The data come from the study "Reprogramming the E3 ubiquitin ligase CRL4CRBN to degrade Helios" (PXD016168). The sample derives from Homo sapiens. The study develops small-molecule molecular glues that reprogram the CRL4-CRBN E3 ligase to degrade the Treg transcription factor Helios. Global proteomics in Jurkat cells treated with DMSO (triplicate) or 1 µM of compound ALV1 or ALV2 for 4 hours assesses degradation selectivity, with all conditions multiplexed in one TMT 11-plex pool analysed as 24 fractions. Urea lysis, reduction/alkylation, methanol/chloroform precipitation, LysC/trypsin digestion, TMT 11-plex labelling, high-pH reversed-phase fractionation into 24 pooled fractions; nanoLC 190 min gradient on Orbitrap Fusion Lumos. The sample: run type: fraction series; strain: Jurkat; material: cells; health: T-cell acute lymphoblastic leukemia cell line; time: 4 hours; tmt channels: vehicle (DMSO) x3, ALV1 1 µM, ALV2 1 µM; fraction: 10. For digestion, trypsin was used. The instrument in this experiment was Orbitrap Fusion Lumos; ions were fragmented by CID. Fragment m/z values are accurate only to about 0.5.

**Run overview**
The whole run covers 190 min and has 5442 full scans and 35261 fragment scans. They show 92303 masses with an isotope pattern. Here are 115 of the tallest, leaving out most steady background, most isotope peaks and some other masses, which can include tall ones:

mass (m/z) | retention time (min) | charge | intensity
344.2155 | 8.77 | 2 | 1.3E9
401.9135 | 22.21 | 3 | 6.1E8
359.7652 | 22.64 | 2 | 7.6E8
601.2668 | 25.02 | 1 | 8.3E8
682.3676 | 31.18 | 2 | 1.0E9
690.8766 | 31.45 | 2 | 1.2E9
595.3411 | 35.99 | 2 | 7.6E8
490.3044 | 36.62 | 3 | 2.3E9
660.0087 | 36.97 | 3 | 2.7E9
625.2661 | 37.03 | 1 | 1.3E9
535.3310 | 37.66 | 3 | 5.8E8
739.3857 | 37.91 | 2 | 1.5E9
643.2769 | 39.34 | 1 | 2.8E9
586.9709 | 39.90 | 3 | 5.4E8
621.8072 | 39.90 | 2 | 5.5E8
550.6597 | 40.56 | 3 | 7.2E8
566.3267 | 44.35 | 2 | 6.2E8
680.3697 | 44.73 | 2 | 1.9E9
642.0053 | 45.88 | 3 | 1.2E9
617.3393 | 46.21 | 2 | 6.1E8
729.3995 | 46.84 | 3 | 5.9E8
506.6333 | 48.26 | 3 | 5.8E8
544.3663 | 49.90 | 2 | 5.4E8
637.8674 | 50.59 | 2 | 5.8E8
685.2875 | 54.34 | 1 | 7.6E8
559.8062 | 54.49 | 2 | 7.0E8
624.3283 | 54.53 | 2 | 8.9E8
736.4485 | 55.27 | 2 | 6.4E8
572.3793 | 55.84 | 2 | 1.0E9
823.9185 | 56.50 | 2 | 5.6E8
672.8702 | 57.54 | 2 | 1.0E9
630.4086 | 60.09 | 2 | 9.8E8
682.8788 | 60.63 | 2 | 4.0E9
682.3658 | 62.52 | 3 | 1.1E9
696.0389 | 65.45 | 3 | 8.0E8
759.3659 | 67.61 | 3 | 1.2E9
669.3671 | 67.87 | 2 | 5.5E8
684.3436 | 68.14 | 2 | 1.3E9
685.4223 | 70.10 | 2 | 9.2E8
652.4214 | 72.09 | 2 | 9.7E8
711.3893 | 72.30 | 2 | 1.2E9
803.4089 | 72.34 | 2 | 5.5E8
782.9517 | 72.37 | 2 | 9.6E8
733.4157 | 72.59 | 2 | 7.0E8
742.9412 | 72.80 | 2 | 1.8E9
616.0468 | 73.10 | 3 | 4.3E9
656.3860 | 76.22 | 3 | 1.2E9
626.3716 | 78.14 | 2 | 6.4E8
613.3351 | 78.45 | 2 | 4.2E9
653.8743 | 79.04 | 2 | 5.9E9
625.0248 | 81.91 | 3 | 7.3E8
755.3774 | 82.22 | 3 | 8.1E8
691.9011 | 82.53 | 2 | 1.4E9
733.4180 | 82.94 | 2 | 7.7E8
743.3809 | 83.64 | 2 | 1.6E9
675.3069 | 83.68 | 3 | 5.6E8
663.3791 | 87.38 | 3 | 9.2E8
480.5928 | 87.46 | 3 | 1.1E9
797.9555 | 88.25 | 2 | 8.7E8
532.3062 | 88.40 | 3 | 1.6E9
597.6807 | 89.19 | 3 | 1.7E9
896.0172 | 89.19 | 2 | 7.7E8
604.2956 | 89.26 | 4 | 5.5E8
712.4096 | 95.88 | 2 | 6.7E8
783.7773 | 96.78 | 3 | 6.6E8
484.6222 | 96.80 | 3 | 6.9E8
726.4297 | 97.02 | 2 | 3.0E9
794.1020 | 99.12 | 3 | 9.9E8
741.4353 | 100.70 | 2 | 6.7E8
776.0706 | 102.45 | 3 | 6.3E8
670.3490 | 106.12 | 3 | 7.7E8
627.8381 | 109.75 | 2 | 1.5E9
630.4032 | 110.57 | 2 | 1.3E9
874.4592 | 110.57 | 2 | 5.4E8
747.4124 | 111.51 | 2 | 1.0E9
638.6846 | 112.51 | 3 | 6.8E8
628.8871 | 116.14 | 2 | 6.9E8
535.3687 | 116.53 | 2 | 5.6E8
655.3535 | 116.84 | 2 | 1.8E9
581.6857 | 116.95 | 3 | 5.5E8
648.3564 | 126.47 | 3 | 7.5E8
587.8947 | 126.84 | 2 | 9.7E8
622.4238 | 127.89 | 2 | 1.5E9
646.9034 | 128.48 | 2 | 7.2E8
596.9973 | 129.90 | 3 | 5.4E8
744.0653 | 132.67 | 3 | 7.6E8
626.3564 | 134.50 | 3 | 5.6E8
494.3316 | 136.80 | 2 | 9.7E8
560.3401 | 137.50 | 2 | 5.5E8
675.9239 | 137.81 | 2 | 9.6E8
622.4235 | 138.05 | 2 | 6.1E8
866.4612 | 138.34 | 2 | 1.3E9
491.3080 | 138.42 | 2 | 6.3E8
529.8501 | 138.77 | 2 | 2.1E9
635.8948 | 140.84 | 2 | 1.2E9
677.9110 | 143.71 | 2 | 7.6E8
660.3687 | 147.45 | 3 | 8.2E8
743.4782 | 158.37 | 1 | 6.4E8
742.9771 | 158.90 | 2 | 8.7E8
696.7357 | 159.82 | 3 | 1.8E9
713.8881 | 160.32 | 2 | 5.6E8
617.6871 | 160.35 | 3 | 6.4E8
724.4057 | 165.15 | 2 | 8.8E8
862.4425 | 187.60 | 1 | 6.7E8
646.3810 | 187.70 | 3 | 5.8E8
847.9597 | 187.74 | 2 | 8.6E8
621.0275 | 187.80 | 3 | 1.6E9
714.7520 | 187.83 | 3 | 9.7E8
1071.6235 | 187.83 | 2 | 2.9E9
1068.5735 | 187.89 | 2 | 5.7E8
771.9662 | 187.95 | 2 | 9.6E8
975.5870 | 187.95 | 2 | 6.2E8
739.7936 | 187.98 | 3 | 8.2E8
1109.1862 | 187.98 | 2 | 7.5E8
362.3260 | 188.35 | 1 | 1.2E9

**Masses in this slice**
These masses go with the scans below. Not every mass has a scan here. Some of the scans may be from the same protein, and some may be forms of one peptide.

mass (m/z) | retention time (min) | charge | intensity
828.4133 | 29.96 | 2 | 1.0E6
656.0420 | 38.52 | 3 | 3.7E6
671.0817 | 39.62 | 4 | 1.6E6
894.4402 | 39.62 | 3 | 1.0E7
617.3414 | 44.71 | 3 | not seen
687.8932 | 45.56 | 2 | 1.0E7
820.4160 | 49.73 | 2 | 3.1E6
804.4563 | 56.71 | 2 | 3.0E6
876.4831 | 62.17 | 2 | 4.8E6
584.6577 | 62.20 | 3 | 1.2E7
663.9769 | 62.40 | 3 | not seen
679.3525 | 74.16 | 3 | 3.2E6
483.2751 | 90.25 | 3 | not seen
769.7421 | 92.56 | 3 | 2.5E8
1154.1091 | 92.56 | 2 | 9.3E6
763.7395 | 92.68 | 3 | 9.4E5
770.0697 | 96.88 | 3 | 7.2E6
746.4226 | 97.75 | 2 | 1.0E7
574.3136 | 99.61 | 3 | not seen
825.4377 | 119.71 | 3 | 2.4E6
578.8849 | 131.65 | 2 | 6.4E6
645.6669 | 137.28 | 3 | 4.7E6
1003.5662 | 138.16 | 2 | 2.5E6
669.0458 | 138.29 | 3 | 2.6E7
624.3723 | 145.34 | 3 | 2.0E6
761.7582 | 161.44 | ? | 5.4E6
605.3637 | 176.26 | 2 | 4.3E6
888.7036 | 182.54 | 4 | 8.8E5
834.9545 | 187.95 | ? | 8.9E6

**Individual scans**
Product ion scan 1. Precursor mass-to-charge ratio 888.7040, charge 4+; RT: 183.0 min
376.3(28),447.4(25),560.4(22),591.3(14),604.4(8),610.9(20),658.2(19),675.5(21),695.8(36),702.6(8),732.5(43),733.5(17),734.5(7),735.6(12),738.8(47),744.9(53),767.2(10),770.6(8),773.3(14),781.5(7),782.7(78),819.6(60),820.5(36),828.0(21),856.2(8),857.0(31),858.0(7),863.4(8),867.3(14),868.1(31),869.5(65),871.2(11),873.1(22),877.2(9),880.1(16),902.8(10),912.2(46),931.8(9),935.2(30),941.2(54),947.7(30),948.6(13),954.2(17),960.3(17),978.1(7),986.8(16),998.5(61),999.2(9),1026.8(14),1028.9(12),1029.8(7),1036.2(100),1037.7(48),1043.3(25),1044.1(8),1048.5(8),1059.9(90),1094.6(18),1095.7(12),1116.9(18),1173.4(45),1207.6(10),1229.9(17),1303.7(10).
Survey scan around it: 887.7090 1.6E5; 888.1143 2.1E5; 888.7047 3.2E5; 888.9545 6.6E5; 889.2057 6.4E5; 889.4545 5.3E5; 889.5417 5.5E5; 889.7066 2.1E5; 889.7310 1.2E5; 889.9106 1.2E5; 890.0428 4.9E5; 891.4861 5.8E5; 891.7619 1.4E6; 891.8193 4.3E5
Best hit: (tmt)-EELFQGDAFHQSDTHIFIIM(ox)GASGDLAK(tmt)
Reliability: 99%
Source protein: Glucose-6-phosphate 1-dehydrogenase (G6PD, P11413)
Fragment matches: 376.3 -> y1 | 447.4 -> y2 | 560.4 -> y3 | 604.4 -> y10++ | 658.2 -> b15+++ | 675.5 -> y4 | 695.8 -> b16+++ | 702.6 -> b10++ | 732.5 -> y5 | 733.5 -> y5 M+1 | 744.9 -> b17+++ | 782.7 -> b18+++ | 819.6 -> y6 | 820.5 -> y6 M+1 | 869.5 -> b20+++ | 912.2 -> b22+++ | 941.2 -> b23+++ | 947.7 -> y8 | 948.6 -> y8 M+1 | 986.8 -> b15++ | 998.5 -> b25+++ | 1036.2 -> b26+++ | 1043.3 -> b16++ | 1048.5 -> b7 | 1059.9 -> b27+++ | 1094.6 -> y9 | 1095.7 -> y9 M+1 | 1116.9 -> b17++ | 1173.4 -> b18++ | 1207.6 -> y10 | 1229.9 -> b19++

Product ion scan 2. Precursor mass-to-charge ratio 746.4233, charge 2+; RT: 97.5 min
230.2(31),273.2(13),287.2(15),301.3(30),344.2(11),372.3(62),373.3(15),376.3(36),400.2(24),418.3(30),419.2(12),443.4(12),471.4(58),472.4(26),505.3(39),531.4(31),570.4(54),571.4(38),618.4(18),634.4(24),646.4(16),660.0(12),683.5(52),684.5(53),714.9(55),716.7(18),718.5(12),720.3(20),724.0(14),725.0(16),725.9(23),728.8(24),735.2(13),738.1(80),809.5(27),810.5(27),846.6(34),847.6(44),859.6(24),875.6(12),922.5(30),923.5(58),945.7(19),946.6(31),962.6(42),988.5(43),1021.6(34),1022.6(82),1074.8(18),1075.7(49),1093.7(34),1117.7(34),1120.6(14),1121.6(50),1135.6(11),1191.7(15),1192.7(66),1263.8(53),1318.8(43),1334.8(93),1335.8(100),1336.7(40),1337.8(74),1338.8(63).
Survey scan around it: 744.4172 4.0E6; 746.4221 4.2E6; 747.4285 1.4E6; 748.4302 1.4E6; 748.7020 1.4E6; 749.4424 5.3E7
Best hit: (tmt)-AAVVLYVENER
Reliability: 99%
Source protein: Glucose-6-phosphate 1-dehydrogenase (G6PD, P11413)
Fragment matches: 273.2 -> a1 | 287.2 -> y2-NH3 | 301.3 -> b1 | 344.2 -> a2 | 372.3 -> b2 | 373.3 -> b2 M+1 | 400.2 -> y3-H2O | 418.3 -> y3 | 419.2 -> y3 M+1 | 443.4 -> a3 | 471.4 -> b3 | 570.4 -> b4 | 646.4 -> y5 | 683.5 -> b5 | 809.5 -> y6 | 846.6 -> b6 | 922.5 -> y7 | 945.7 -> b7 | 1021.6 -> y8 | 1074.8 -> b8 | 1120.6 -> y9 | 1191.7 -> y10

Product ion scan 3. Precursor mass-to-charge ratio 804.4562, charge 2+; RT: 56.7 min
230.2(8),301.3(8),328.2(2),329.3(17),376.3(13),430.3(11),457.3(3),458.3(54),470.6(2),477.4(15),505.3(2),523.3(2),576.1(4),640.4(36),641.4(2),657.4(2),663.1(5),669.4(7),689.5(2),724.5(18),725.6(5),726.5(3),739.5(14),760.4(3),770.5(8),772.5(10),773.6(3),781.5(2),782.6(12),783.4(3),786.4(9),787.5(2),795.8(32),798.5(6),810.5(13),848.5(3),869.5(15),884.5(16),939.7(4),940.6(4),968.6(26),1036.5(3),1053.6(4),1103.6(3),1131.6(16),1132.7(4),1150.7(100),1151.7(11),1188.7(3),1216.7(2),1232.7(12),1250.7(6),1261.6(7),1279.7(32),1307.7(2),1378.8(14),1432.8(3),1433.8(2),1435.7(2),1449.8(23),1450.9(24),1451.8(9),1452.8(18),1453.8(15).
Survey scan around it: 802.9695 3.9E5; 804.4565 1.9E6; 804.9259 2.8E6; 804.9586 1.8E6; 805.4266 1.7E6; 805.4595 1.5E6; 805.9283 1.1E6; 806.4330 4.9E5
Best hit: (tmt)-VQ(deam)PNEAVYTK(tmt)
Reliability: 99%
Source protein: Glucose-6-phosphate 1-dehydrogenase (G6PD, P11413)
Fragment matches: 301.3 -> a1 | 329.3 -> b1 | 376.3 -> y1 | 430.3 -> a2 | 458.3 -> b2 | 477.4 -> y2 | 640.4 -> y3 | 669.4 -> b4 | 739.5 -> y4 | 770.5 -> a5 | 781.5 -> b5-NH3 | 795.8 -> p-H2O++ | 798.5 -> b5 | 810.5 -> y5 | 869.5 -> b6 | 939.7 -> y6 | 968.6 -> b7 | 1036.5 -> y7-NH3 | 1053.6 -> y7 | 1103.6 -> a8 | 1131.6 -> b8 | 1150.7 -> y8 | 1151.7 -> y8 M+1 | 1232.7 -> b9 | 1261.6 -> y9-H2O | 1279.7 -> y9

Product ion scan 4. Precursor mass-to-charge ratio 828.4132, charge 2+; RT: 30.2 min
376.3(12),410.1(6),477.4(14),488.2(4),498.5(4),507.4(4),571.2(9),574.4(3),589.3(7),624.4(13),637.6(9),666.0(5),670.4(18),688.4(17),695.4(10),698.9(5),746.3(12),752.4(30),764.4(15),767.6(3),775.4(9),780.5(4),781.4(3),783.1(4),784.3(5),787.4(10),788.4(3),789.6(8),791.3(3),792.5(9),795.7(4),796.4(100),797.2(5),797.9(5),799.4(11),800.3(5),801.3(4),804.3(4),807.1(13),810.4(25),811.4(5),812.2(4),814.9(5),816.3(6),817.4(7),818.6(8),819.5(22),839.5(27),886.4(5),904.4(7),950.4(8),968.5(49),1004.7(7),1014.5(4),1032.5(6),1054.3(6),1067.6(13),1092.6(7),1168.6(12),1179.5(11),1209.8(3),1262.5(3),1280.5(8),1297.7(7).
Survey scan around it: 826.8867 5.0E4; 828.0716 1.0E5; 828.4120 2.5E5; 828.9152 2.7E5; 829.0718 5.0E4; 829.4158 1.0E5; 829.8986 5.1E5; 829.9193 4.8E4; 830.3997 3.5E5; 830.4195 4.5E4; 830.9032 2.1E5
Best hit: VC(cam)VETVESGAM(ox)TK(tmt)
Reliability: 99%
Source protein: Isocitrate dehydrogenase [NADP], mitochondrial (IDH2, P48735)
Fragment matches: 376.3 -> y1 | 477.4 -> y2 | 488.2 -> b4 | 571.2 -> b5-H2O | 589.3 -> b5 | 624.4 -> y3 | 670.4 -> b6-H2O | 688.4 -> b6 | 695.4 -> y4 | 698.9 -> y11++ | 752.4 -> y5 | 799.4 -> b7-H2O | 800.3 -> b7-H2O M+1 | 817.4 -> b7 | 819.5 -> p-H2O++ | 839.5 -> y6 | 886.4 -> b8-H2O | 904.4 -> b8 | 950.4 -> y7-H2O | 968.5 -> y7 | 1014.5 -> b10-H2O | 1032.5 -> b10 | 1067.6 -> y8 | 1168.6 -> y9 | 1179.5 -> b11 | 1280.5 -> b12 | 1297.7 -> y10

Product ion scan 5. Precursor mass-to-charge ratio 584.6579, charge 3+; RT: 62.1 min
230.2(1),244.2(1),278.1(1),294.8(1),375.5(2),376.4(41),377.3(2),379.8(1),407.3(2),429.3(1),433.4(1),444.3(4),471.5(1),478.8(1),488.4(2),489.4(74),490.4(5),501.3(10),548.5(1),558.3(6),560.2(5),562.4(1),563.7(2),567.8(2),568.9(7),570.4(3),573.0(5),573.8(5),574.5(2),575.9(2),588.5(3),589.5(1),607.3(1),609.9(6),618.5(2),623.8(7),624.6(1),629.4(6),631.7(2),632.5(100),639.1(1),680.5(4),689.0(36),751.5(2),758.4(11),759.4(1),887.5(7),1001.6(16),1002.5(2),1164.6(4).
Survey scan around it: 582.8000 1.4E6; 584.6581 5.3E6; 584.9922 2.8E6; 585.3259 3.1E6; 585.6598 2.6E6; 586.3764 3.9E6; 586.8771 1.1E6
Best hit: (tmt)-AQEAEENYVIK(tmt)
Reliability: 99%
Source protein: EVI5-like protein (EVI5L, Q96CN4)
Fragment matches: 376.4 -> y1 | 377.3 -> y1 M+1 | 444.3 -> b6++ | 489.4 -> y2 | 490.4 -> y2 M+1 | 501.3 -> b7++ | 558.3 -> b3 | 570.4 -> y3-H2O | 573.8 -> b8-H2O++ | 588.5 -> y3 | 589.5 -> y3 M+1 | 629.4 -> b4 | 632.5 -> b9++ | 689.0 -> b10++ | 751.5 -> y4 | 758.4 -> b5 | 759.4 -> b5 M+1 | 887.5 -> b6 | 1001.6 -> b7 | 1002.5 -> b7 M+1 | 1164.6 -> b8

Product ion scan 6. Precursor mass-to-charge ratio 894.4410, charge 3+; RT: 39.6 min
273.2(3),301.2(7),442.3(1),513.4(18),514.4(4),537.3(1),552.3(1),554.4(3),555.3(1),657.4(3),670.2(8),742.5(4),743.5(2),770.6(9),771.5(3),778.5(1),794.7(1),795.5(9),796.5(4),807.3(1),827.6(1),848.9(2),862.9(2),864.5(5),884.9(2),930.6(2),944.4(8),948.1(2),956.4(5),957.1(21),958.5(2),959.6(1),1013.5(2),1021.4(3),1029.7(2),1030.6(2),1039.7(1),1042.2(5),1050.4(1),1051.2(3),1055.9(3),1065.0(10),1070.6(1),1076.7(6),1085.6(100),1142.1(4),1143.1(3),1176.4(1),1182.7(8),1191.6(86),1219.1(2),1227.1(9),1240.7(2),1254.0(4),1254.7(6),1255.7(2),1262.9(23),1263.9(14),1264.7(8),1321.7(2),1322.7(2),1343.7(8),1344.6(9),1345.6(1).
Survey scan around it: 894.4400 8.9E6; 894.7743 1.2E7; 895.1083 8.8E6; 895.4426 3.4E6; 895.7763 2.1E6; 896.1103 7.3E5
Best hit: (tmt)-APDSGLPSGGGGRPGC(cam)AYPGSPGPGAR
Reliability: 99%
Source protein: F-box only protein 46 (FBXO46, Q6PJ61)
Fragment matches: 301.2 -> b1 | 513.4 -> b3 | 514.4 -> b3 M+1 | 554.4 -> y6 | 555.3 -> y6 M+1 | 657.4 -> b5 | 670.2 -> b13++ | 770.6 -> b6 | 771.5 -> b6 M+1 | 795.5 -> y9 | 796.5 -> y9 M+1 | 864.5 -> y19++ | 958.5 -> y10 | 959.6 -> y10 M+1 | 1182.7 -> b12 | 1343.7 -> y14

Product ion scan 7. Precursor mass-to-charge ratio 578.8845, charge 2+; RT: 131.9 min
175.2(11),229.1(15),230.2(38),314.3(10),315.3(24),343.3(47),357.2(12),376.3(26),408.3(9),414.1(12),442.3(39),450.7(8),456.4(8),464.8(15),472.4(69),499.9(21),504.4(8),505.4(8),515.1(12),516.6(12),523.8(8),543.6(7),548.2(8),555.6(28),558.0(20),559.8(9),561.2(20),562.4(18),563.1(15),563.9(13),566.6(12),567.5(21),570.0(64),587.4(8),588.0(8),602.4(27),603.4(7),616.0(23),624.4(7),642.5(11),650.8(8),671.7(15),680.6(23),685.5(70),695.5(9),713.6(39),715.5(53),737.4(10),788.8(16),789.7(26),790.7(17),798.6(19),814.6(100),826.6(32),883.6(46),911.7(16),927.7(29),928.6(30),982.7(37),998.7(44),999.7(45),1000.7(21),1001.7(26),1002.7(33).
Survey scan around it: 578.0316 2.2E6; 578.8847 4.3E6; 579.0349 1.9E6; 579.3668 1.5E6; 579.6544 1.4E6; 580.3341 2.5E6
Best hit: (tmt)-LVISALGVR
Reliability: 99%
Source protein: Coiled-coil domain-containing protein R3HCC1L (R3HCC1L, Q7Z5L2)
Fragment matches: 175.2 -> y1 | 314.3 -> y3-NH3 | 315.3 -> a1 | 343.3 -> b1 | 442.3 -> b2 | 555.6 -> b3 | 570.0 -> p-H2O++ | 602.4 -> y6 | 603.4 -> y6 M+1 | 624.4 -> b4-H2O | 642.5 -> b4 | 695.5 -> b5-H2O | 713.6 -> b5 | 715.5 -> y7 | 798.6 -> a6 | 814.6 -> y8 | 826.6 -> b6 | 883.6 -> b7 | 982.7 -> b8

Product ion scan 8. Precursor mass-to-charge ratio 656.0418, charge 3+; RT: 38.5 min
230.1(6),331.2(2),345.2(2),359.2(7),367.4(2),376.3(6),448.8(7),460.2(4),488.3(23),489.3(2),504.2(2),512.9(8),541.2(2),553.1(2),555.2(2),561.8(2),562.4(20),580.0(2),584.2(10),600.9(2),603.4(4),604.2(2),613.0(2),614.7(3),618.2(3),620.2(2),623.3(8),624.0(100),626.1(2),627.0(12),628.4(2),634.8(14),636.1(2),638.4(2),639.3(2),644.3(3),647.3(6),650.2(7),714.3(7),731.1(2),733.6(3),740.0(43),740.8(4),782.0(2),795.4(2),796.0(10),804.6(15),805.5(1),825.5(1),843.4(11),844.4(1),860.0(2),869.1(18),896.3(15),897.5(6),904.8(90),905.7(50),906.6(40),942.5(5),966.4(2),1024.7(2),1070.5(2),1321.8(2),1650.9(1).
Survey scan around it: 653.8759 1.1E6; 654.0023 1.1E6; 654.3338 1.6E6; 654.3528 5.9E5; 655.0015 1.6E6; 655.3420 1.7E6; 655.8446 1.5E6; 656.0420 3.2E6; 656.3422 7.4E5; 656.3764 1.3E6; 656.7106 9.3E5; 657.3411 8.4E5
Best hit: (tmt)-EEPEEVQYK(tmt)K(tmt)
Reliability: 99%
Source protein: Focadhesin (FOCAD, Q5VW36)
Fragment matches: 331.2 -> a1 | 376.3 -> y1 | 448.8 -> y3++ | 460.2 -> a2 | 488.3 -> b2 | 489.3 -> b2 M+1 | 512.9 -> y4++ | 562.4 -> y5++ | 627.0 -> y6++ | 650.2 -> p-H2O+++ | 714.3 -> b4 | 733.6 -> y2 | 740.0 -> y8++ | 796.0 -> b9++ | 804.6 -> y9++ | 843.4 -> b5 | 844.4 -> b5 M+1 | 942.5 -> b6 | 1024.7 -> y4 | 1070.5 -> b7

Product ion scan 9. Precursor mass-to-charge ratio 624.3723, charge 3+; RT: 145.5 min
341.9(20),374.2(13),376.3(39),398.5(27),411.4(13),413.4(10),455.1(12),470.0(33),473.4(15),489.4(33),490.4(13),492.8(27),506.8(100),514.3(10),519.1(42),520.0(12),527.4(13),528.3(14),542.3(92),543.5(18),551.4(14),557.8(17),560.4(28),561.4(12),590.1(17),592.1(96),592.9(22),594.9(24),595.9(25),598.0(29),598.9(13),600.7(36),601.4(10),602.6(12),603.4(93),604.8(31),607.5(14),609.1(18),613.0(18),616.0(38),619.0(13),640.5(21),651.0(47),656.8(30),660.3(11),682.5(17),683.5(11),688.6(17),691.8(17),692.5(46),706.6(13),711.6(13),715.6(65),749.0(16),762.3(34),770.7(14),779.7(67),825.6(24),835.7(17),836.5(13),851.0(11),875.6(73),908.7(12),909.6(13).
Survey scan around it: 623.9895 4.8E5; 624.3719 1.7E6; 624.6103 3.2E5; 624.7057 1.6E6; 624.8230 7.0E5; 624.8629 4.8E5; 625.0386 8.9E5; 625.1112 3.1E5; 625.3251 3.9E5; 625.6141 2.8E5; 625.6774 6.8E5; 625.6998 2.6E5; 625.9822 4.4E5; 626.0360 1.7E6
Best hit: (tmt)-AIMHLLQM(ox)QALK(tmt)
Reliability: 99%
Source protein: Focadhesin (FOCAD, Q5VW36)
Fragment matches: 341.9 -> b4++ | 376.3 -> y1 | 398.5 -> b5++ | 455.1 -> b6++ | 489.4 -> y2 | 490.4 -> y2 M+1 | 519.1 -> b7++ | 527.4 -> b3-H2O | 560.4 -> y3 | 561.4 -> y3 M+1 | 682.5 -> b4 | 688.6 -> y4 | 835.7 -> y5 | 908.7 -> b6

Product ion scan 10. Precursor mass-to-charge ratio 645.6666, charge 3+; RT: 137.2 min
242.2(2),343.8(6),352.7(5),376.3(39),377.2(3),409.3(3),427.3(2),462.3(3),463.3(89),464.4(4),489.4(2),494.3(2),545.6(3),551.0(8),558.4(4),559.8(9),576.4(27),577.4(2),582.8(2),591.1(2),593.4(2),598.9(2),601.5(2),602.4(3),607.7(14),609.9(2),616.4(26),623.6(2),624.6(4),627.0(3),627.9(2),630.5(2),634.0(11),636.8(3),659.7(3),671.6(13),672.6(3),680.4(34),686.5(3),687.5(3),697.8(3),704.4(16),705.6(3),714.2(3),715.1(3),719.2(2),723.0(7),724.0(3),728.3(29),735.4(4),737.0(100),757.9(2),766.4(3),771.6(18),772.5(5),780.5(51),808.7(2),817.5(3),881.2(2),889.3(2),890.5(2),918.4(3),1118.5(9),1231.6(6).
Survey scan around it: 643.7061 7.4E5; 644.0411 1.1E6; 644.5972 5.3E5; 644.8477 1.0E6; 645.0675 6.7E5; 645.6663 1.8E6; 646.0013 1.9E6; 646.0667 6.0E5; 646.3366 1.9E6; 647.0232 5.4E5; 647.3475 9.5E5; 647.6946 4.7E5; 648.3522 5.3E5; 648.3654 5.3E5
Best hit: DC(cam)HDIYNSLLQLSK(tmt)
Reliability: 90%
Source protein: Phosphatidylinositol-3,5-bisphosphate 3-phosphatase MTMR6 (MTMR6, Q9Y217)
Fragment matches: 352.7 -> y4++ | 376.3 -> y1 | 377.2 -> y1 M+1 | 409.3 -> y5++ | 463.3 -> y2 | 464.4 -> y2 M+1 | 558.4 -> y3-H2O | 559.8 -> b9++ | 576.4 -> y3 | 577.4 -> y3 M+1 | 607.7 -> y13+++ or b10-H2O++ | 616.4 -> b10++ | 671.6 -> b11-H2O++ | 680.4 -> b11++ | 686.5 -> y4-H2O | 687.5 -> y4-NH3 | 704.4 -> y4 | 705.6 -> y4 M+1 | 728.3 -> b12-H2O++ or b12-NH3++ | 737.0 -> b12++ | 771.6 -> b13-H2O++ | 780.5 -> b13++ | 817.5 -> y5 | 918.4 -> b7 | 1118.5 -> b9 | 1231.6 -> b10

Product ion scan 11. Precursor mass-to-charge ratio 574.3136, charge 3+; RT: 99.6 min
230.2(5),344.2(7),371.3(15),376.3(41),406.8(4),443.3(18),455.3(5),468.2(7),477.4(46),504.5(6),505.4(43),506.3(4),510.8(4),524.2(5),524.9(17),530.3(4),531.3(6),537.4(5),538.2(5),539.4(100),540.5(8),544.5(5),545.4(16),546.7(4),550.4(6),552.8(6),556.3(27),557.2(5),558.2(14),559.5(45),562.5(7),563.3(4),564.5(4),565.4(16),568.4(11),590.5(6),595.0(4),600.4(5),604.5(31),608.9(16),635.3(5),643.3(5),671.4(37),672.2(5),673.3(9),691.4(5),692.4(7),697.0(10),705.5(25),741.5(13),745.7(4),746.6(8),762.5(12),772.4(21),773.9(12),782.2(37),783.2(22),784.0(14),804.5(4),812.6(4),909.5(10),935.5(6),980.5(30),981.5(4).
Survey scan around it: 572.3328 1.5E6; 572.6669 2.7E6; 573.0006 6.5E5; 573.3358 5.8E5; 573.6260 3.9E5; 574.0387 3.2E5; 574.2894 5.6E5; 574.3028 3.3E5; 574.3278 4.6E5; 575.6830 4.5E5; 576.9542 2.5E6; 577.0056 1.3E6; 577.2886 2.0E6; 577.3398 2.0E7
Best hit: (tmt)-GPFC(cam)AFAHVEK(tmt)
Reliability: 99%
Source protein: Putative E3 ubiquitin-protein ligase UNKL (UNKL, Q9H9P5)
Fragment matches: 371.3 -> y4++ | 376.3 -> y1 | 406.8 -> y5++ | 455.3 -> b6++ | 505.4 -> y2 | 506.3 -> y2 M+1 | 531.3 -> b3 | 559.5 -> b8++ | 568.4 -> p-H2O+++ | 604.5 -> y3 | 608.9 -> b9++ | 673.3 -> b10++ or b4-H2O | 691.4 -> b4 | 741.5 -> y4 | 762.5 -> b5 | 812.6 -> y5 | 909.5 -> b6 | 980.5 -> b7 | 981.5 -> b7 M+1

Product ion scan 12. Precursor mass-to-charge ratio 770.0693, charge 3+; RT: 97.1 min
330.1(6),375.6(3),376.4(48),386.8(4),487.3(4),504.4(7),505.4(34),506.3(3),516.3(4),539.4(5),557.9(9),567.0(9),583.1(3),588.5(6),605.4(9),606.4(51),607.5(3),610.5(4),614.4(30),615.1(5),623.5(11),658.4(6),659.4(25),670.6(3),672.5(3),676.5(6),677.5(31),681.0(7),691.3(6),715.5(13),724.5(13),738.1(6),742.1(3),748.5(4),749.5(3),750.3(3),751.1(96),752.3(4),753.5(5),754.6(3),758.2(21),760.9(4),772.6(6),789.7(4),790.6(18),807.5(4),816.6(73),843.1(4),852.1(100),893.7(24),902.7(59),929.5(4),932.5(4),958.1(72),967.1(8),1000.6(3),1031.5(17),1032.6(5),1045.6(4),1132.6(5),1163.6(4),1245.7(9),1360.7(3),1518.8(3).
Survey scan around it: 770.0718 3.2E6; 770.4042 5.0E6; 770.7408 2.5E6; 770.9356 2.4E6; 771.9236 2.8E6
Best hit: (tmt)-DQTDDQVTIDSALATQ(deam)K(tmt)
Reliability: 98%
Source protein: Isocitrate dehydrogenase [NADP], mitochondrial (IDH2, P48735)
Fragment matches: 376.4 -> y1 | 487.3 -> y2-H2O | 505.4 -> y2 | 506.3 -> y2 M+1 | 557.9 -> b8-H2O++ | 567.0 -> b8++ | 588.5 -> y3-H2O | 606.4 -> y3 | 607.5 -> y3 M+1 | 614.4 -> b9-H2O++ | 623.5 -> b9++ | 659.4 -> y4-H2O | 677.5 -> y4 | 715.5 -> b11-H2O++ | 724.5 -> b11++ | 751.1 -> b12-H2O++ | 772.6 -> y5-H2O | 790.6 -> y5 | 807.5 -> b13-H2O++ | 816.6 -> b13++ | 843.1 -> b14-H2O++ | 852.1 -> b14++ | 893.7 -> b15-H2O++ | 902.7 -> b15++ | 932.5 -> b6 | 958.1 -> b16-H2O++ | 967.1 -> b16++ | 1031.5 -> b7 | 1032.6 -> b7 M+1 | 1045.6 -> y8-H2O | 1132.6 -> b8 | 1245.7 -> b9 | 1360.7 -> b10 | 1518.8 -> b12

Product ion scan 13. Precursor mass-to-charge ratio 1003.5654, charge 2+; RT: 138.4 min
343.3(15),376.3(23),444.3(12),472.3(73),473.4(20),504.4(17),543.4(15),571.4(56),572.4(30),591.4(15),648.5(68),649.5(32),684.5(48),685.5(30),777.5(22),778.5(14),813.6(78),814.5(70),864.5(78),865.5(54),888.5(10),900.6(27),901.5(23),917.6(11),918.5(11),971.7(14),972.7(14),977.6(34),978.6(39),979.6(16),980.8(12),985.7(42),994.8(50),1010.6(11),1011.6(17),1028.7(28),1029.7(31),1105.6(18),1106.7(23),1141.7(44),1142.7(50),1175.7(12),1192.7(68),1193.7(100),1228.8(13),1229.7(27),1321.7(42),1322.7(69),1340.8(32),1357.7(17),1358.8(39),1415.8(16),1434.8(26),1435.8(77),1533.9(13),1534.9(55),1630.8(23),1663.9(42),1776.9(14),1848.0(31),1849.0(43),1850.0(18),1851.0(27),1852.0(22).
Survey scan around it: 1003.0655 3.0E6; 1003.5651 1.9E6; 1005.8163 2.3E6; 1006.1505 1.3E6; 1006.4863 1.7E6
Best hit: (tmt)-LEVLESQLSEGSQK(tmt) at M+1
Reliability: 99%
Source protein: Meiotic nuclear division protein 1 homolog (MND1, Q9BWT6)
Fragment matches: 343.3 -> b1 | 376.3 -> y1 | 444.3 -> a2 | 472.3 -> b2 | 473.4 -> b2 M+1 | 504.4 -> y2 | 543.4 -> a3 | 571.4 -> b3 | 591.4 -> y3 | 648.5 -> y4 | 649.5 -> y4 M+1 | 684.5 -> b4 | 777.5 -> y5 | 778.5 -> y5 M+1 | 813.6 -> b5 | 864.5 -> y6 | 865.5 -> y6 M+1 | 900.6 -> b6 | 977.6 -> y7 | 1010.6 -> b7-H2O | 1011.6 -> b7-NH3 | 1028.7 -> b7 | 1105.6 -> y8 | 1141.7 -> b8 | 1175.7 -> y9-NH3 | 1192.7 -> y9 | 1228.8 -> b9 | 1321.7 -> y10 | 1357.7 -> b10 | 1434.8 -> y11 | 1533.9 -> y12

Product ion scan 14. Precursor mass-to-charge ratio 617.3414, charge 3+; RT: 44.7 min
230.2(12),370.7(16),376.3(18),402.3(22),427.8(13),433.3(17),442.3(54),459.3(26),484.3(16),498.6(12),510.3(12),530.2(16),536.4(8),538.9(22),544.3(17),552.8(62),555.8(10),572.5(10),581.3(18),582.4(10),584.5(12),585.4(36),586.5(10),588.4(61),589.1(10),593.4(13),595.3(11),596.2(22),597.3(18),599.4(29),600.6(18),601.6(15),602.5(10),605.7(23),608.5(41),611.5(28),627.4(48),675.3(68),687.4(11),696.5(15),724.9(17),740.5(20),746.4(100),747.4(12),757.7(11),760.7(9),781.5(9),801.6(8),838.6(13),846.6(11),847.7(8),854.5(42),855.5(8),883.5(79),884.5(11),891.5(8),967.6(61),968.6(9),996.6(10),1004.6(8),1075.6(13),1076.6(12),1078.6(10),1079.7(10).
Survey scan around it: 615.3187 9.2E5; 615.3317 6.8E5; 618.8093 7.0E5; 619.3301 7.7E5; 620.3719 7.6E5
Best hit: (tmt)-TAPQLNIHASEGINR
Reliability: 99%
Source protein: Tripeptidyl-peptidase 2 (TPP2, P29144)
Fragment matches: 230.2 -> y4++ | 402.3 -> y3 or b2 | 442.3 -> y8++ | 459.3 -> y4 | 484.3 -> b7++ | 552.8 -> b8++ | 555.8 -> y10++ | 588.4 -> y5 | 599.4 -> a4 | 611.5 -> p-H2O+++ | 627.4 -> b4 | 675.3 -> y6 | 687.4 -> b11-H2O++ | 696.5 -> b11++ | 724.9 -> y13++ or b12++ | 740.5 -> b5 | 746.4 -> y7 | 747.4 -> y7 M+1 | 760.7 -> y14++ | 781.5 -> b13++ | 838.6 -> b14++ | 854.5 -> b6 | 855.5 -> b6 M+1 | 883.5 -> y8 | 884.5 -> y8 M+1 | 967.6 -> b7 | 968.6 -> b7 M+1 | 996.6 -> y9

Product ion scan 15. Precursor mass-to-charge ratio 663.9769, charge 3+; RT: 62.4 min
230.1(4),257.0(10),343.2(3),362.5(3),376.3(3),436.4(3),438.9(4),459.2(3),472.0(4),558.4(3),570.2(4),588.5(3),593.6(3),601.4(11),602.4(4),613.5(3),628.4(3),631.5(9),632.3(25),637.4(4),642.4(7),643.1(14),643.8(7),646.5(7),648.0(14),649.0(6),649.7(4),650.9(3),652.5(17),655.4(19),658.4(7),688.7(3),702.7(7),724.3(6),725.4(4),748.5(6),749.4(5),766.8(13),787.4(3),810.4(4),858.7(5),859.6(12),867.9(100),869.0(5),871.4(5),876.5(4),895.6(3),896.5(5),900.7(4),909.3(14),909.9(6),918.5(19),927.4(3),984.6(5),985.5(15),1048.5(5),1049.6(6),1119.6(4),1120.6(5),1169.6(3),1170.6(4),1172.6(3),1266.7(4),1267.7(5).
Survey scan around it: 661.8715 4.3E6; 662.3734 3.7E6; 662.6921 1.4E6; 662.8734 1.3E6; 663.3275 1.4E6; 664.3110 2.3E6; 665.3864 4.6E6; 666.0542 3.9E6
Best hit: (tmt)-EELFQGDAFHQSDTH
Reliability: 99%
Source protein: Glucose-6-phosphate 1-dehydrogenase (G6PD, P11413)
Fragment matches: 230.1 -> y4++ | 257.0 -> y2 | 436.4 -> y7++ | 459.2 -> y4 | 570.2 -> y5-NH3 | 601.4 -> b3 | 602.4 -> b3 M+1 | 724.3 -> y6 | 748.5 -> b4 | 766.8 -> b11++ | 859.6 -> b5-NH3 | 871.4 -> y7 | 876.5 -> b5 | 909.3 -> b14-H2O++ or b14-NH3++ | 1048.5 -> b7 | 1119.6 -> b8 | 1266.7 -> b9

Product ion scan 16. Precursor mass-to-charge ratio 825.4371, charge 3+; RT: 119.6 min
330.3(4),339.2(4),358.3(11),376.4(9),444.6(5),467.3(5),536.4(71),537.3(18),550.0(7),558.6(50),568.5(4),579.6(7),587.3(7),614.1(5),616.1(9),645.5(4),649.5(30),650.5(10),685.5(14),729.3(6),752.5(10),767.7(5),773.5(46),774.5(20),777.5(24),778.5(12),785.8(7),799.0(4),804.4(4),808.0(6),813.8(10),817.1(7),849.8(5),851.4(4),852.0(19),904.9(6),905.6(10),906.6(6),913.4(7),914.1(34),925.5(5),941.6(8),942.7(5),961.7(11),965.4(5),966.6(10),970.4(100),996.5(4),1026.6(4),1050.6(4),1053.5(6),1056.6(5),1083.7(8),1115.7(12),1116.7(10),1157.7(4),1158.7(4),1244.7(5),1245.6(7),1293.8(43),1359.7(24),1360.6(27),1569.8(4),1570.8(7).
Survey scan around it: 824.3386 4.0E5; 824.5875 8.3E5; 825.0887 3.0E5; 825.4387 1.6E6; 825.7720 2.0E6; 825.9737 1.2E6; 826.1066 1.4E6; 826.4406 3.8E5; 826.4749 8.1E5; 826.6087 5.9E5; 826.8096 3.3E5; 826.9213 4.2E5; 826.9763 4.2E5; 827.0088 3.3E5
Best hit: (tmt)-LNTSGAPADTSDPLQQIC(cam)K(tmt)
Reliability: 99%
Source protein: Nuclear pore glycoprotein p62 (NUP62, P37198)
Fragment matches: 358.3 -> y1-H2O | 376.4 -> y1 | 536.4 -> y2 | 537.3 -> y2 M+1 | 558.6 -> y7++ | 614.1 -> b11-H2O++ | 616.1 -> y8++ | 645.5 -> b4 | 649.5 -> y3 | 650.5 -> y3 M+1 | 685.5 -> b5-NH3 | 767.7 -> y11++ | 773.5 -> b6 | 774.5 -> b6 M+1 | 777.5 -> y4 | 778.5 -> y4 M+1 | 905.6 -> y5 | 941.6 -> b8 | 942.7 -> b8 M+1 | 970.4 -> b17++ | 1056.6 -> b9 | 1115.7 -> y7 | 1116.7 -> y7 M+1 | 1157.7 -> b10 | 1158.7 -> b10 M+1 | 1244.7 -> b11 | 1359.7 -> b12 | 1569.8 -> b14

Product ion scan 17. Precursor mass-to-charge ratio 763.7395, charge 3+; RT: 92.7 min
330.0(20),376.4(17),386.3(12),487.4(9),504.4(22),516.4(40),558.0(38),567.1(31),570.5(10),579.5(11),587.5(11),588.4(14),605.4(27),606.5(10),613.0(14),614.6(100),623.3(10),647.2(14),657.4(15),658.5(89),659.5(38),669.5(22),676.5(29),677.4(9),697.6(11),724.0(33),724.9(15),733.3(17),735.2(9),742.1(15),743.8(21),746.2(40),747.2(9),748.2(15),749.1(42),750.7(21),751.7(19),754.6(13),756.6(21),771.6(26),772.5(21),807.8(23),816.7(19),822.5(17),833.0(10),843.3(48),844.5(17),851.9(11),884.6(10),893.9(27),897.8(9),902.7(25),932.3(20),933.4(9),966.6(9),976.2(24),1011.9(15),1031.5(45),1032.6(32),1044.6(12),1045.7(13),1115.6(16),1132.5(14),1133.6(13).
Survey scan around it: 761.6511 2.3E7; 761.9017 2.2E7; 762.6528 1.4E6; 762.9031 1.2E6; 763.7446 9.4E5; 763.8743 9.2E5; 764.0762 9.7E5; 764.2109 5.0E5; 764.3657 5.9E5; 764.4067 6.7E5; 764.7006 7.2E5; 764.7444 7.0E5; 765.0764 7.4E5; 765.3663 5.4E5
Best hit: unidentified

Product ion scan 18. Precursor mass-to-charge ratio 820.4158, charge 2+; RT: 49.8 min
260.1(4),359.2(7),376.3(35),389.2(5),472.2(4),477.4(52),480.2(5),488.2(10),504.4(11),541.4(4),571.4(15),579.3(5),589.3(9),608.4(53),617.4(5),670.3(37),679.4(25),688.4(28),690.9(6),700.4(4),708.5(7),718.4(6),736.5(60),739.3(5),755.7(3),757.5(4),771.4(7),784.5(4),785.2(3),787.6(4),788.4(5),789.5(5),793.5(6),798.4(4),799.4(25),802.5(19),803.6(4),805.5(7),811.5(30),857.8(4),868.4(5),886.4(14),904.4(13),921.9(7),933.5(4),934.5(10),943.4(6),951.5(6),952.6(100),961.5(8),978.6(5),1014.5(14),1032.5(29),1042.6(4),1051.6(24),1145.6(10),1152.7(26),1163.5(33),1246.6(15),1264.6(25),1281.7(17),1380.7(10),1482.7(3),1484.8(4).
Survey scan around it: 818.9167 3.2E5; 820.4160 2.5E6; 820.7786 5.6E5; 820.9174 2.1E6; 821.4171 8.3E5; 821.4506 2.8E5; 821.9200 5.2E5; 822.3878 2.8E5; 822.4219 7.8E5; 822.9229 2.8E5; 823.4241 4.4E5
Relative to scan 4, this peptide measures about 15.99 Da lighter. Recurring here: scan 4's b4, b5, b6, b8, b10, y1 and y2. Moved by the same mass: that scan's b11 to 1163.5, b12 to 1264.6, y3 to 608.4, y4 to 679.4, y5 to 736.5.
Best hit: VC(cam)VETVESGAMTK(tmt)
Reliability: 99%
Source protein: Isocitrate dehydrogenase [NADP], mitochondrial (IDH2, P48735)
Fragment matches: 260.1 -> b2 | 359.2 -> b3 | 376.3 -> y1 | 477.4 -> y2 | 488.2 -> b4 | 571.4 -> b5-H2O | 589.3 -> b5 | 608.4 -> y3 | 670.3 -> b6-H2O | 679.4 -> y4 | 688.4 -> b6 | 690.9 -> y11++ | 718.4 -> y5-H2O | 736.5 -> y5 | 799.4 -> b7-H2O | 805.5 -> y6-H2O | 811.5 -> p-H2O++ | 886.4 -> b8-H2O | 904.4 -> b8 | 933.5 -> a9 | 934.5 -> y7-H2O | 943.4 -> b9-H2O | 952.6 -> y7 | 961.5 -> b9 | 1014.5 -> b10-H2O | 1032.5 -> b10 | 1051.6 -> y8 | 1145.6 -> b11-H2O | 1152.7 -> y9 | 1163.5 -> b11 | 1246.6 -> b12-H2O | 1264.6 -> b12 | 1281.7 -> y10 | 1380.7 -> y11

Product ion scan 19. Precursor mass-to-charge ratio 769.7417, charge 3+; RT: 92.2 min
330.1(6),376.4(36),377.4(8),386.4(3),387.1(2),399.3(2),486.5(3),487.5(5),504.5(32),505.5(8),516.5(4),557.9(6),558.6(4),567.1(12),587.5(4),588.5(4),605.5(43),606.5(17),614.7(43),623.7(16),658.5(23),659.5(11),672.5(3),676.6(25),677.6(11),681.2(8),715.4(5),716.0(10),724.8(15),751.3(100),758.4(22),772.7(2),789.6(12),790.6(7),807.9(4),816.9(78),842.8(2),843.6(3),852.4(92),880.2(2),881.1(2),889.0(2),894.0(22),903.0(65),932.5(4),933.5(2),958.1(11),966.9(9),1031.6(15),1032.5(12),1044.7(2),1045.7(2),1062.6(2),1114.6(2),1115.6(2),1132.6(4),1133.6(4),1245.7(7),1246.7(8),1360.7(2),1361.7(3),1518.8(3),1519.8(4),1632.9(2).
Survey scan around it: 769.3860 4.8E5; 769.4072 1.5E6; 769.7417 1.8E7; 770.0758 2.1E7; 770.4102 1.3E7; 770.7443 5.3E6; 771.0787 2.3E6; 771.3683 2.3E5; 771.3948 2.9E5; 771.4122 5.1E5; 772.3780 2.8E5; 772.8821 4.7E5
Against scan 12, the neutral mass is about 0.98 Da lighter. The peaks in common include that scan's b9++, b10, b11++, b12, b13++, b14++, b16++ and y1.
Best hit: (tmt)-DQTDDQVTIDSALATQK(tmt)
Reliability: 99%
Source protein: Isocitrate dehydrogenase [NADP], mitochondrial (IDH2, P48735)
Fragment matches: 376.4 -> y1 | 377.4 -> y1 M+1 | 486.5 -> y2-H2O | 487.5 -> y2-NH3 | 504.5 -> y2 | 505.5 -> y2 M+1 | 557.9 -> b8-H2O++ | 567.1 -> b8++ | 587.5 -> y3-H2O | 605.5 -> y3 | 606.5 -> y3 M+1 | 614.7 -> b9-H2O++ | 623.7 -> b9++ | 658.5 -> y4-H2O | 676.6 -> y4 | 677.6 -> y4 M+1 | 724.8 -> b11++ | 751.3 -> b12-H2O++ | 772.7 -> y5-NH3 | 789.6 -> y5 | 790.6 -> y5 M+1 | 816.9 -> b13++ | 852.4 -> b14++ | 932.5 -> b6 | 933.5 -> b6 M+1 | 966.9 -> b16++ | 1031.6 -> b7 | 1044.7 -> y8-H2O | 1062.6 -> y8 | 1114.6 -> b8-H2O | 1115.6 -> b8-NH3 | 1132.6 -> b8 | 1133.6 -> b8 M+1 | 1245.7 -> b9 | 1360.7 -> b10 | 1518.8 -> b12

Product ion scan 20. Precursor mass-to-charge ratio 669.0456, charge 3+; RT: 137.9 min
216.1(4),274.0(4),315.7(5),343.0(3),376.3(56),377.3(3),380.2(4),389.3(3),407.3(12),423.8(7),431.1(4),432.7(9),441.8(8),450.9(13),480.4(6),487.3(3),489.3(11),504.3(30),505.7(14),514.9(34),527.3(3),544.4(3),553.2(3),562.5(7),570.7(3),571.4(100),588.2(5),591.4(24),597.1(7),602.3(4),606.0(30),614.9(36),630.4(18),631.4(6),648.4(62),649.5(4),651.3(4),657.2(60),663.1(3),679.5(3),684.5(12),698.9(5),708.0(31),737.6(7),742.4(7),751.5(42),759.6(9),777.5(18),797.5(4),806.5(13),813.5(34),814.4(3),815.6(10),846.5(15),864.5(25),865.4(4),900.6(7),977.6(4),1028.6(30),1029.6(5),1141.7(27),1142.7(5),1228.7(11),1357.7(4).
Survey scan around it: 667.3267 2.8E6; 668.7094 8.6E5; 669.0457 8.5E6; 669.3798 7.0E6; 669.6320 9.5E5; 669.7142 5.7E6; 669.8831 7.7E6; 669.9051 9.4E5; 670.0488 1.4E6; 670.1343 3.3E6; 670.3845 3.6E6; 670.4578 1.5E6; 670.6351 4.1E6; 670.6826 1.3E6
Best hit: (tmt)-LEVLESQLSEGSQK(tmt)
Reliability: 99%
Source protein: Meiotic nuclear division protein 1 homolog (MND1, Q9BWT6)
Fragment matches: 376.3 -> y1 | 377.3 -> y1 M+1 | 389.3 -> y5++ | 407.3 -> b5++ | 432.7 -> y6++ | 450.9 -> b6++ | 480.4 -> y7-H2O++ | 487.3 -> y2-NH3 | 489.3 -> y7++ | 504.3 -> y2 | 505.7 -> b7-H2O++ | 514.9 -> b7++ | 544.4 -> y8-H2O++ | 562.5 -> b8-H2O++ | 571.4 -> b3 or b8++ | 591.4 -> y3 | 597.1 -> y9++ | 606.0 -> b9-H2O++ | 614.9 -> b9++ | 630.4 -> y4-H2O | 648.4 -> y4 | 649.5 -> y4 M+1 | 679.5 -> b10++ | 684.5 -> b4 | 708.0 -> b11++ | 742.4 -> b12-H2O++ | 751.5 -> b12++ | 777.5 -> y5 | 806.5 -> b13-H2O++ | 813.5 -> b5 | 814.4 -> b5 M+1 | 815.6 -> b13++ | 846.5 -> y6-H2O | 864.5 -> y6 | 865.4 -> y6 M+1 | 900.6 -> b6 | 977.6 -> y7 | 1028.6 -> b7 | 1029.6 -> b7 M+1 | 1141.7 -> b8 | 1142.7 -> b8 M+1 | 1228.7 -> b9 | 1357.7 -> b10

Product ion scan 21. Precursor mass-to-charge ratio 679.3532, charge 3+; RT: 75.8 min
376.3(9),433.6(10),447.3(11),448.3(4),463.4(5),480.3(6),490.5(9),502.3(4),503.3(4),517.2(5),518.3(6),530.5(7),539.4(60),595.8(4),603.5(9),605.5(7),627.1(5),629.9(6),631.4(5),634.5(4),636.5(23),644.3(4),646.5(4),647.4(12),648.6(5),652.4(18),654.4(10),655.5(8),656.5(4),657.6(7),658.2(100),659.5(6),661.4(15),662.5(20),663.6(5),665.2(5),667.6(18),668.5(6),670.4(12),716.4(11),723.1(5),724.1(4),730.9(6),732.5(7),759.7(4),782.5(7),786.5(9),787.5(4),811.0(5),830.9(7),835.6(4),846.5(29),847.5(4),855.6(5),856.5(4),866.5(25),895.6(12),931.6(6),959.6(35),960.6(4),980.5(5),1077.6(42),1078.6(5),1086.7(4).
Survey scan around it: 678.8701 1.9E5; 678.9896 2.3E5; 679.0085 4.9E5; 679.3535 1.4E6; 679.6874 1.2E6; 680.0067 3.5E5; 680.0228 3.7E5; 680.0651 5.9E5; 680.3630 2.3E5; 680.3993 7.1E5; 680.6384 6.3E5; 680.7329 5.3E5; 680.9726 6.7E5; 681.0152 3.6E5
Best hit: (tmt)-M(ox)ILENIPNPDHEVNR
Reliability: 99%
Source protein: N-alpha-acetyltransferase 35, NatC auxiliary subunit (NAA35, Q5VZE5)
Fragment matches: 433.6 -> y7++ | 490.5 -> b2 | 539.4 -> y9++ | 595.8 -> y10++ | 603.5 -> b3 | 654.4 -> y5 | 732.5 -> b4 | 846.5 -> b5 | 847.5 -> b5 M+1 | 866.5 -> y7 | 959.6 -> b6 | 960.6 -> b6 M+1 | 980.5 -> y8 | 1077.6 -> y9 | 1078.6 -> y9 M+1

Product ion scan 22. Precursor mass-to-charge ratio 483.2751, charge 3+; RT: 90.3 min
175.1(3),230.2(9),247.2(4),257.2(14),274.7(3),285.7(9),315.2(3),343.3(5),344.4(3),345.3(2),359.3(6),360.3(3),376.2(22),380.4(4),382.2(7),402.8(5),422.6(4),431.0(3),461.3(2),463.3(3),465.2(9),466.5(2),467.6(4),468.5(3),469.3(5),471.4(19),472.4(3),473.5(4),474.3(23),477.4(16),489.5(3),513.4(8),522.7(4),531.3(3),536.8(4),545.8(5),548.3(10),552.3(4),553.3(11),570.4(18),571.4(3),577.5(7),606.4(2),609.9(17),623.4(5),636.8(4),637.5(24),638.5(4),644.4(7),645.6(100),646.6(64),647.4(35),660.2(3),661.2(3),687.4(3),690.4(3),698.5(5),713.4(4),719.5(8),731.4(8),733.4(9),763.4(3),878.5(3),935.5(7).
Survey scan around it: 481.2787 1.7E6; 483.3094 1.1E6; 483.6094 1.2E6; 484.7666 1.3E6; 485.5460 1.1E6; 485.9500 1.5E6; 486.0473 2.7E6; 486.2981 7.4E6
Best hit: (tmt)-DWISFGHK(tmt)
Reliability: 99%
Source protein: Phosphatidylinositol-3,5-bisphosphate 3-phosphatase MTMR6 (MTMR6, Q9Y217) (or a close relative)
Fragment matches: 257.2 -> y2++ | 285.7 -> y3++ | 376.2 -> y1 | 402.8 -> y5++ | 477.4 -> p-H2O+++ | 513.4 -> y2 | 531.3 -> b2 | 536.8 -> b7++ | 553.3 -> y3-NH3 | 570.4 -> y3 | 571.4 -> y3 M+1 | 644.4 -> b3 | 713.4 -> b4-H2O | 731.4 -> b4 | 878.5 -> b5 | 935.5 -> b6

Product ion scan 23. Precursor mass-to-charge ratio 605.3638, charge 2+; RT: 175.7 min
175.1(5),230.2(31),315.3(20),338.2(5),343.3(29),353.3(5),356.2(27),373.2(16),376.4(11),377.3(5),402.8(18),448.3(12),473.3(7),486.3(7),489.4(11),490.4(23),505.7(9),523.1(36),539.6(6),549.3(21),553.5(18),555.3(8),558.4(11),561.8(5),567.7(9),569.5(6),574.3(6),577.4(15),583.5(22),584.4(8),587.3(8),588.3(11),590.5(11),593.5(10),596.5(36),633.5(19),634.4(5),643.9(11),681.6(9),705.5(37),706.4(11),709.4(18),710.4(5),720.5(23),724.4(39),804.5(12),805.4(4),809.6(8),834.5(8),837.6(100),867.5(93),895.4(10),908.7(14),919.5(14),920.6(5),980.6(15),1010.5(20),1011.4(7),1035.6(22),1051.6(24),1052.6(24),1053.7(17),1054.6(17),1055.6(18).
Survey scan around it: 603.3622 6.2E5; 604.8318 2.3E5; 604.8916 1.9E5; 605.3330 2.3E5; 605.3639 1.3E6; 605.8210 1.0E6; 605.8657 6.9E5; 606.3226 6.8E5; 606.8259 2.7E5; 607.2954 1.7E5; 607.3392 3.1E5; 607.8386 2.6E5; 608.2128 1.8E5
Best hit: (tmt)-IFSFLPTR
Reliability: 99%
Source protein: F-box only protein 46 (FBXO46, Q6PJ61)
Fragment matches: 175.1 -> y1 | 315.3 -> a1 | 343.3 -> b1 | 356.2 -> y3-NH3 | 373.2 -> y3 | 473.3 -> b2-NH3 | 486.3 -> y4 | 490.4 -> b2 | 549.3 -> a3 | 577.4 -> b3 | 596.5 -> p-H2O++ | 633.5 -> y5 | 634.4 -> y5 M+1 | 720.5 -> y6 | 724.4 -> b4 | 809.6 -> a5 | 837.6 -> b5 | 867.5 -> y7 | 1035.6 -> b7

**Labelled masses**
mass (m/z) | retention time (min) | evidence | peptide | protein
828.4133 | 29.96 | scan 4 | VC(cam)VETVESGAM(ox)TK(tmt) | IDH2
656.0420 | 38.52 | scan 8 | (tmt)-EEPEEVQYK(tmt)K(tmt) | FOCAD
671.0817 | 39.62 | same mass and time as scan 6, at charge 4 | (tmt)-APDSGLPSGGGGRPGC(cam)AYPGSPGPGAR | FBXO46
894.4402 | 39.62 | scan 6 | (tmt)-APDSGLPSGGGGRPGC(cam)AYPGSPGPGAR | FBXO46
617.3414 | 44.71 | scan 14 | (tmt)-TAPQLNIHASEGINR | TPP2
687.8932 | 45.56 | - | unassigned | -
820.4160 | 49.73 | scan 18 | VC(cam)VETVESGAMTK(tmt) | IDH2
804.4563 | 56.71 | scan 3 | (tmt)-VQ(deam)PNEAVYTK(tmt) | G6PD
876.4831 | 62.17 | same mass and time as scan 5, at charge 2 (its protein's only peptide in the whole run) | (tmt)-AQEAEENYVIK(tmt) | EVI5L (rests on one peptide)
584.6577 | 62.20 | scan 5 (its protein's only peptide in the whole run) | (tmt)-AQEAEENYVIK(tmt) | EVI5L (rests on one peptide)
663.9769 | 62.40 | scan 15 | (tmt)-EELFQGDAFHQSDTH | G6PD
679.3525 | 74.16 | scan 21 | (tmt)-M(ox)ILENIPNPDHEVNR | NAA35
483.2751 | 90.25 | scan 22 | (tmt)-DWISFGHK(tmt) | MTMR6 (or a close relative)
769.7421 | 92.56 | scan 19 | (tmt)-DQTDDQVTIDSALATQK(tmt) | IDH2
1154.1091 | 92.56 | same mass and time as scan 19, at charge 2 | (tmt)-DQTDDQVTIDSALATQK(tmt) | IDH2
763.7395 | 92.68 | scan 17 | unassigned | -
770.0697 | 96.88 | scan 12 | (tmt)-DQTDDQVTIDSALATQ(deam)K(tmt) | IDH2
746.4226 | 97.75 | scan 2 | (tmt)-AAVVLYVENER | G6PD
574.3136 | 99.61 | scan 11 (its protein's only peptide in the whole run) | (tmt)-GPFC(cam)AFAHVEK(tmt) | UNKL (rests on one peptide)
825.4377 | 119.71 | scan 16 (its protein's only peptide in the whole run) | (tmt)-LNTSGAPADTSDPLQQIC(cam)K(tmt) | NUP62 (rests on one peptide)
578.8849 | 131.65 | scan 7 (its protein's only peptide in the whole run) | (tmt)-LVISALGVR | R3HCC1L (rests on one peptide)
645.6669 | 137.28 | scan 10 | DC(cam)HDIYNSLLQLSK(tmt) | MTMR6
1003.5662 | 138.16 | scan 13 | (tmt)-LEVLESQLSEGSQK(tmt) at M+1 | MND1
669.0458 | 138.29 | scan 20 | (tmt)-LEVLESQLSEGSQK(tmt) | MND1
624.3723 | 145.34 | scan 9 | (tmt)-AIMHLLQM(ox)QALK(tmt) | FOCAD
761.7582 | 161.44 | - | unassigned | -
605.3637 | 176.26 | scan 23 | (tmt)-IFSFLPTR | FBXO46
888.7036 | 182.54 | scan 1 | (tmt)-EELFQGDAFHQSDTHIFIIM(ox)GASGDLAK(tmt) | G6PD
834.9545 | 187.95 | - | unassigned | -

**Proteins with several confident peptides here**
- Scans 1, 2, 3 and 15: 4 peptides of Glucose-6-phosphate 1-dehydrogenase (G6PD, P11413). These scans cover residues 18-45, 338-348 and 394-403 of its 515 residues.
- Scans 4, 12, 18 and 19: 2 peptides of Isocitrate dehydrogenase [NADP], mitochondrial (IDH2, P48735). These scans cover residues 90-106 and 401-413 of its 452 residues.
- Scans 6 and 23: 2 peptides of F-box only protein 46 (FBXO46, Q6PJ61). These scans cover residues 273-299 and 484-491 of its 603 residues.
- Scans 8 and 9: 2 peptides of Focadhesin (FOCAD, Q5VW36). These scans cover residues 104-115 and 921-930 of its 1801 residues.
- Scans 10 and 22: 2 peptides of Phosphatidylinositol-3,5-bisphosphate 3-phosphatase MTMR6 (MTMR6, Q9Y217). These scans cover residues 87-100 and 371-378 of its 621 residues. 1 of the peptides could also come from a close relative.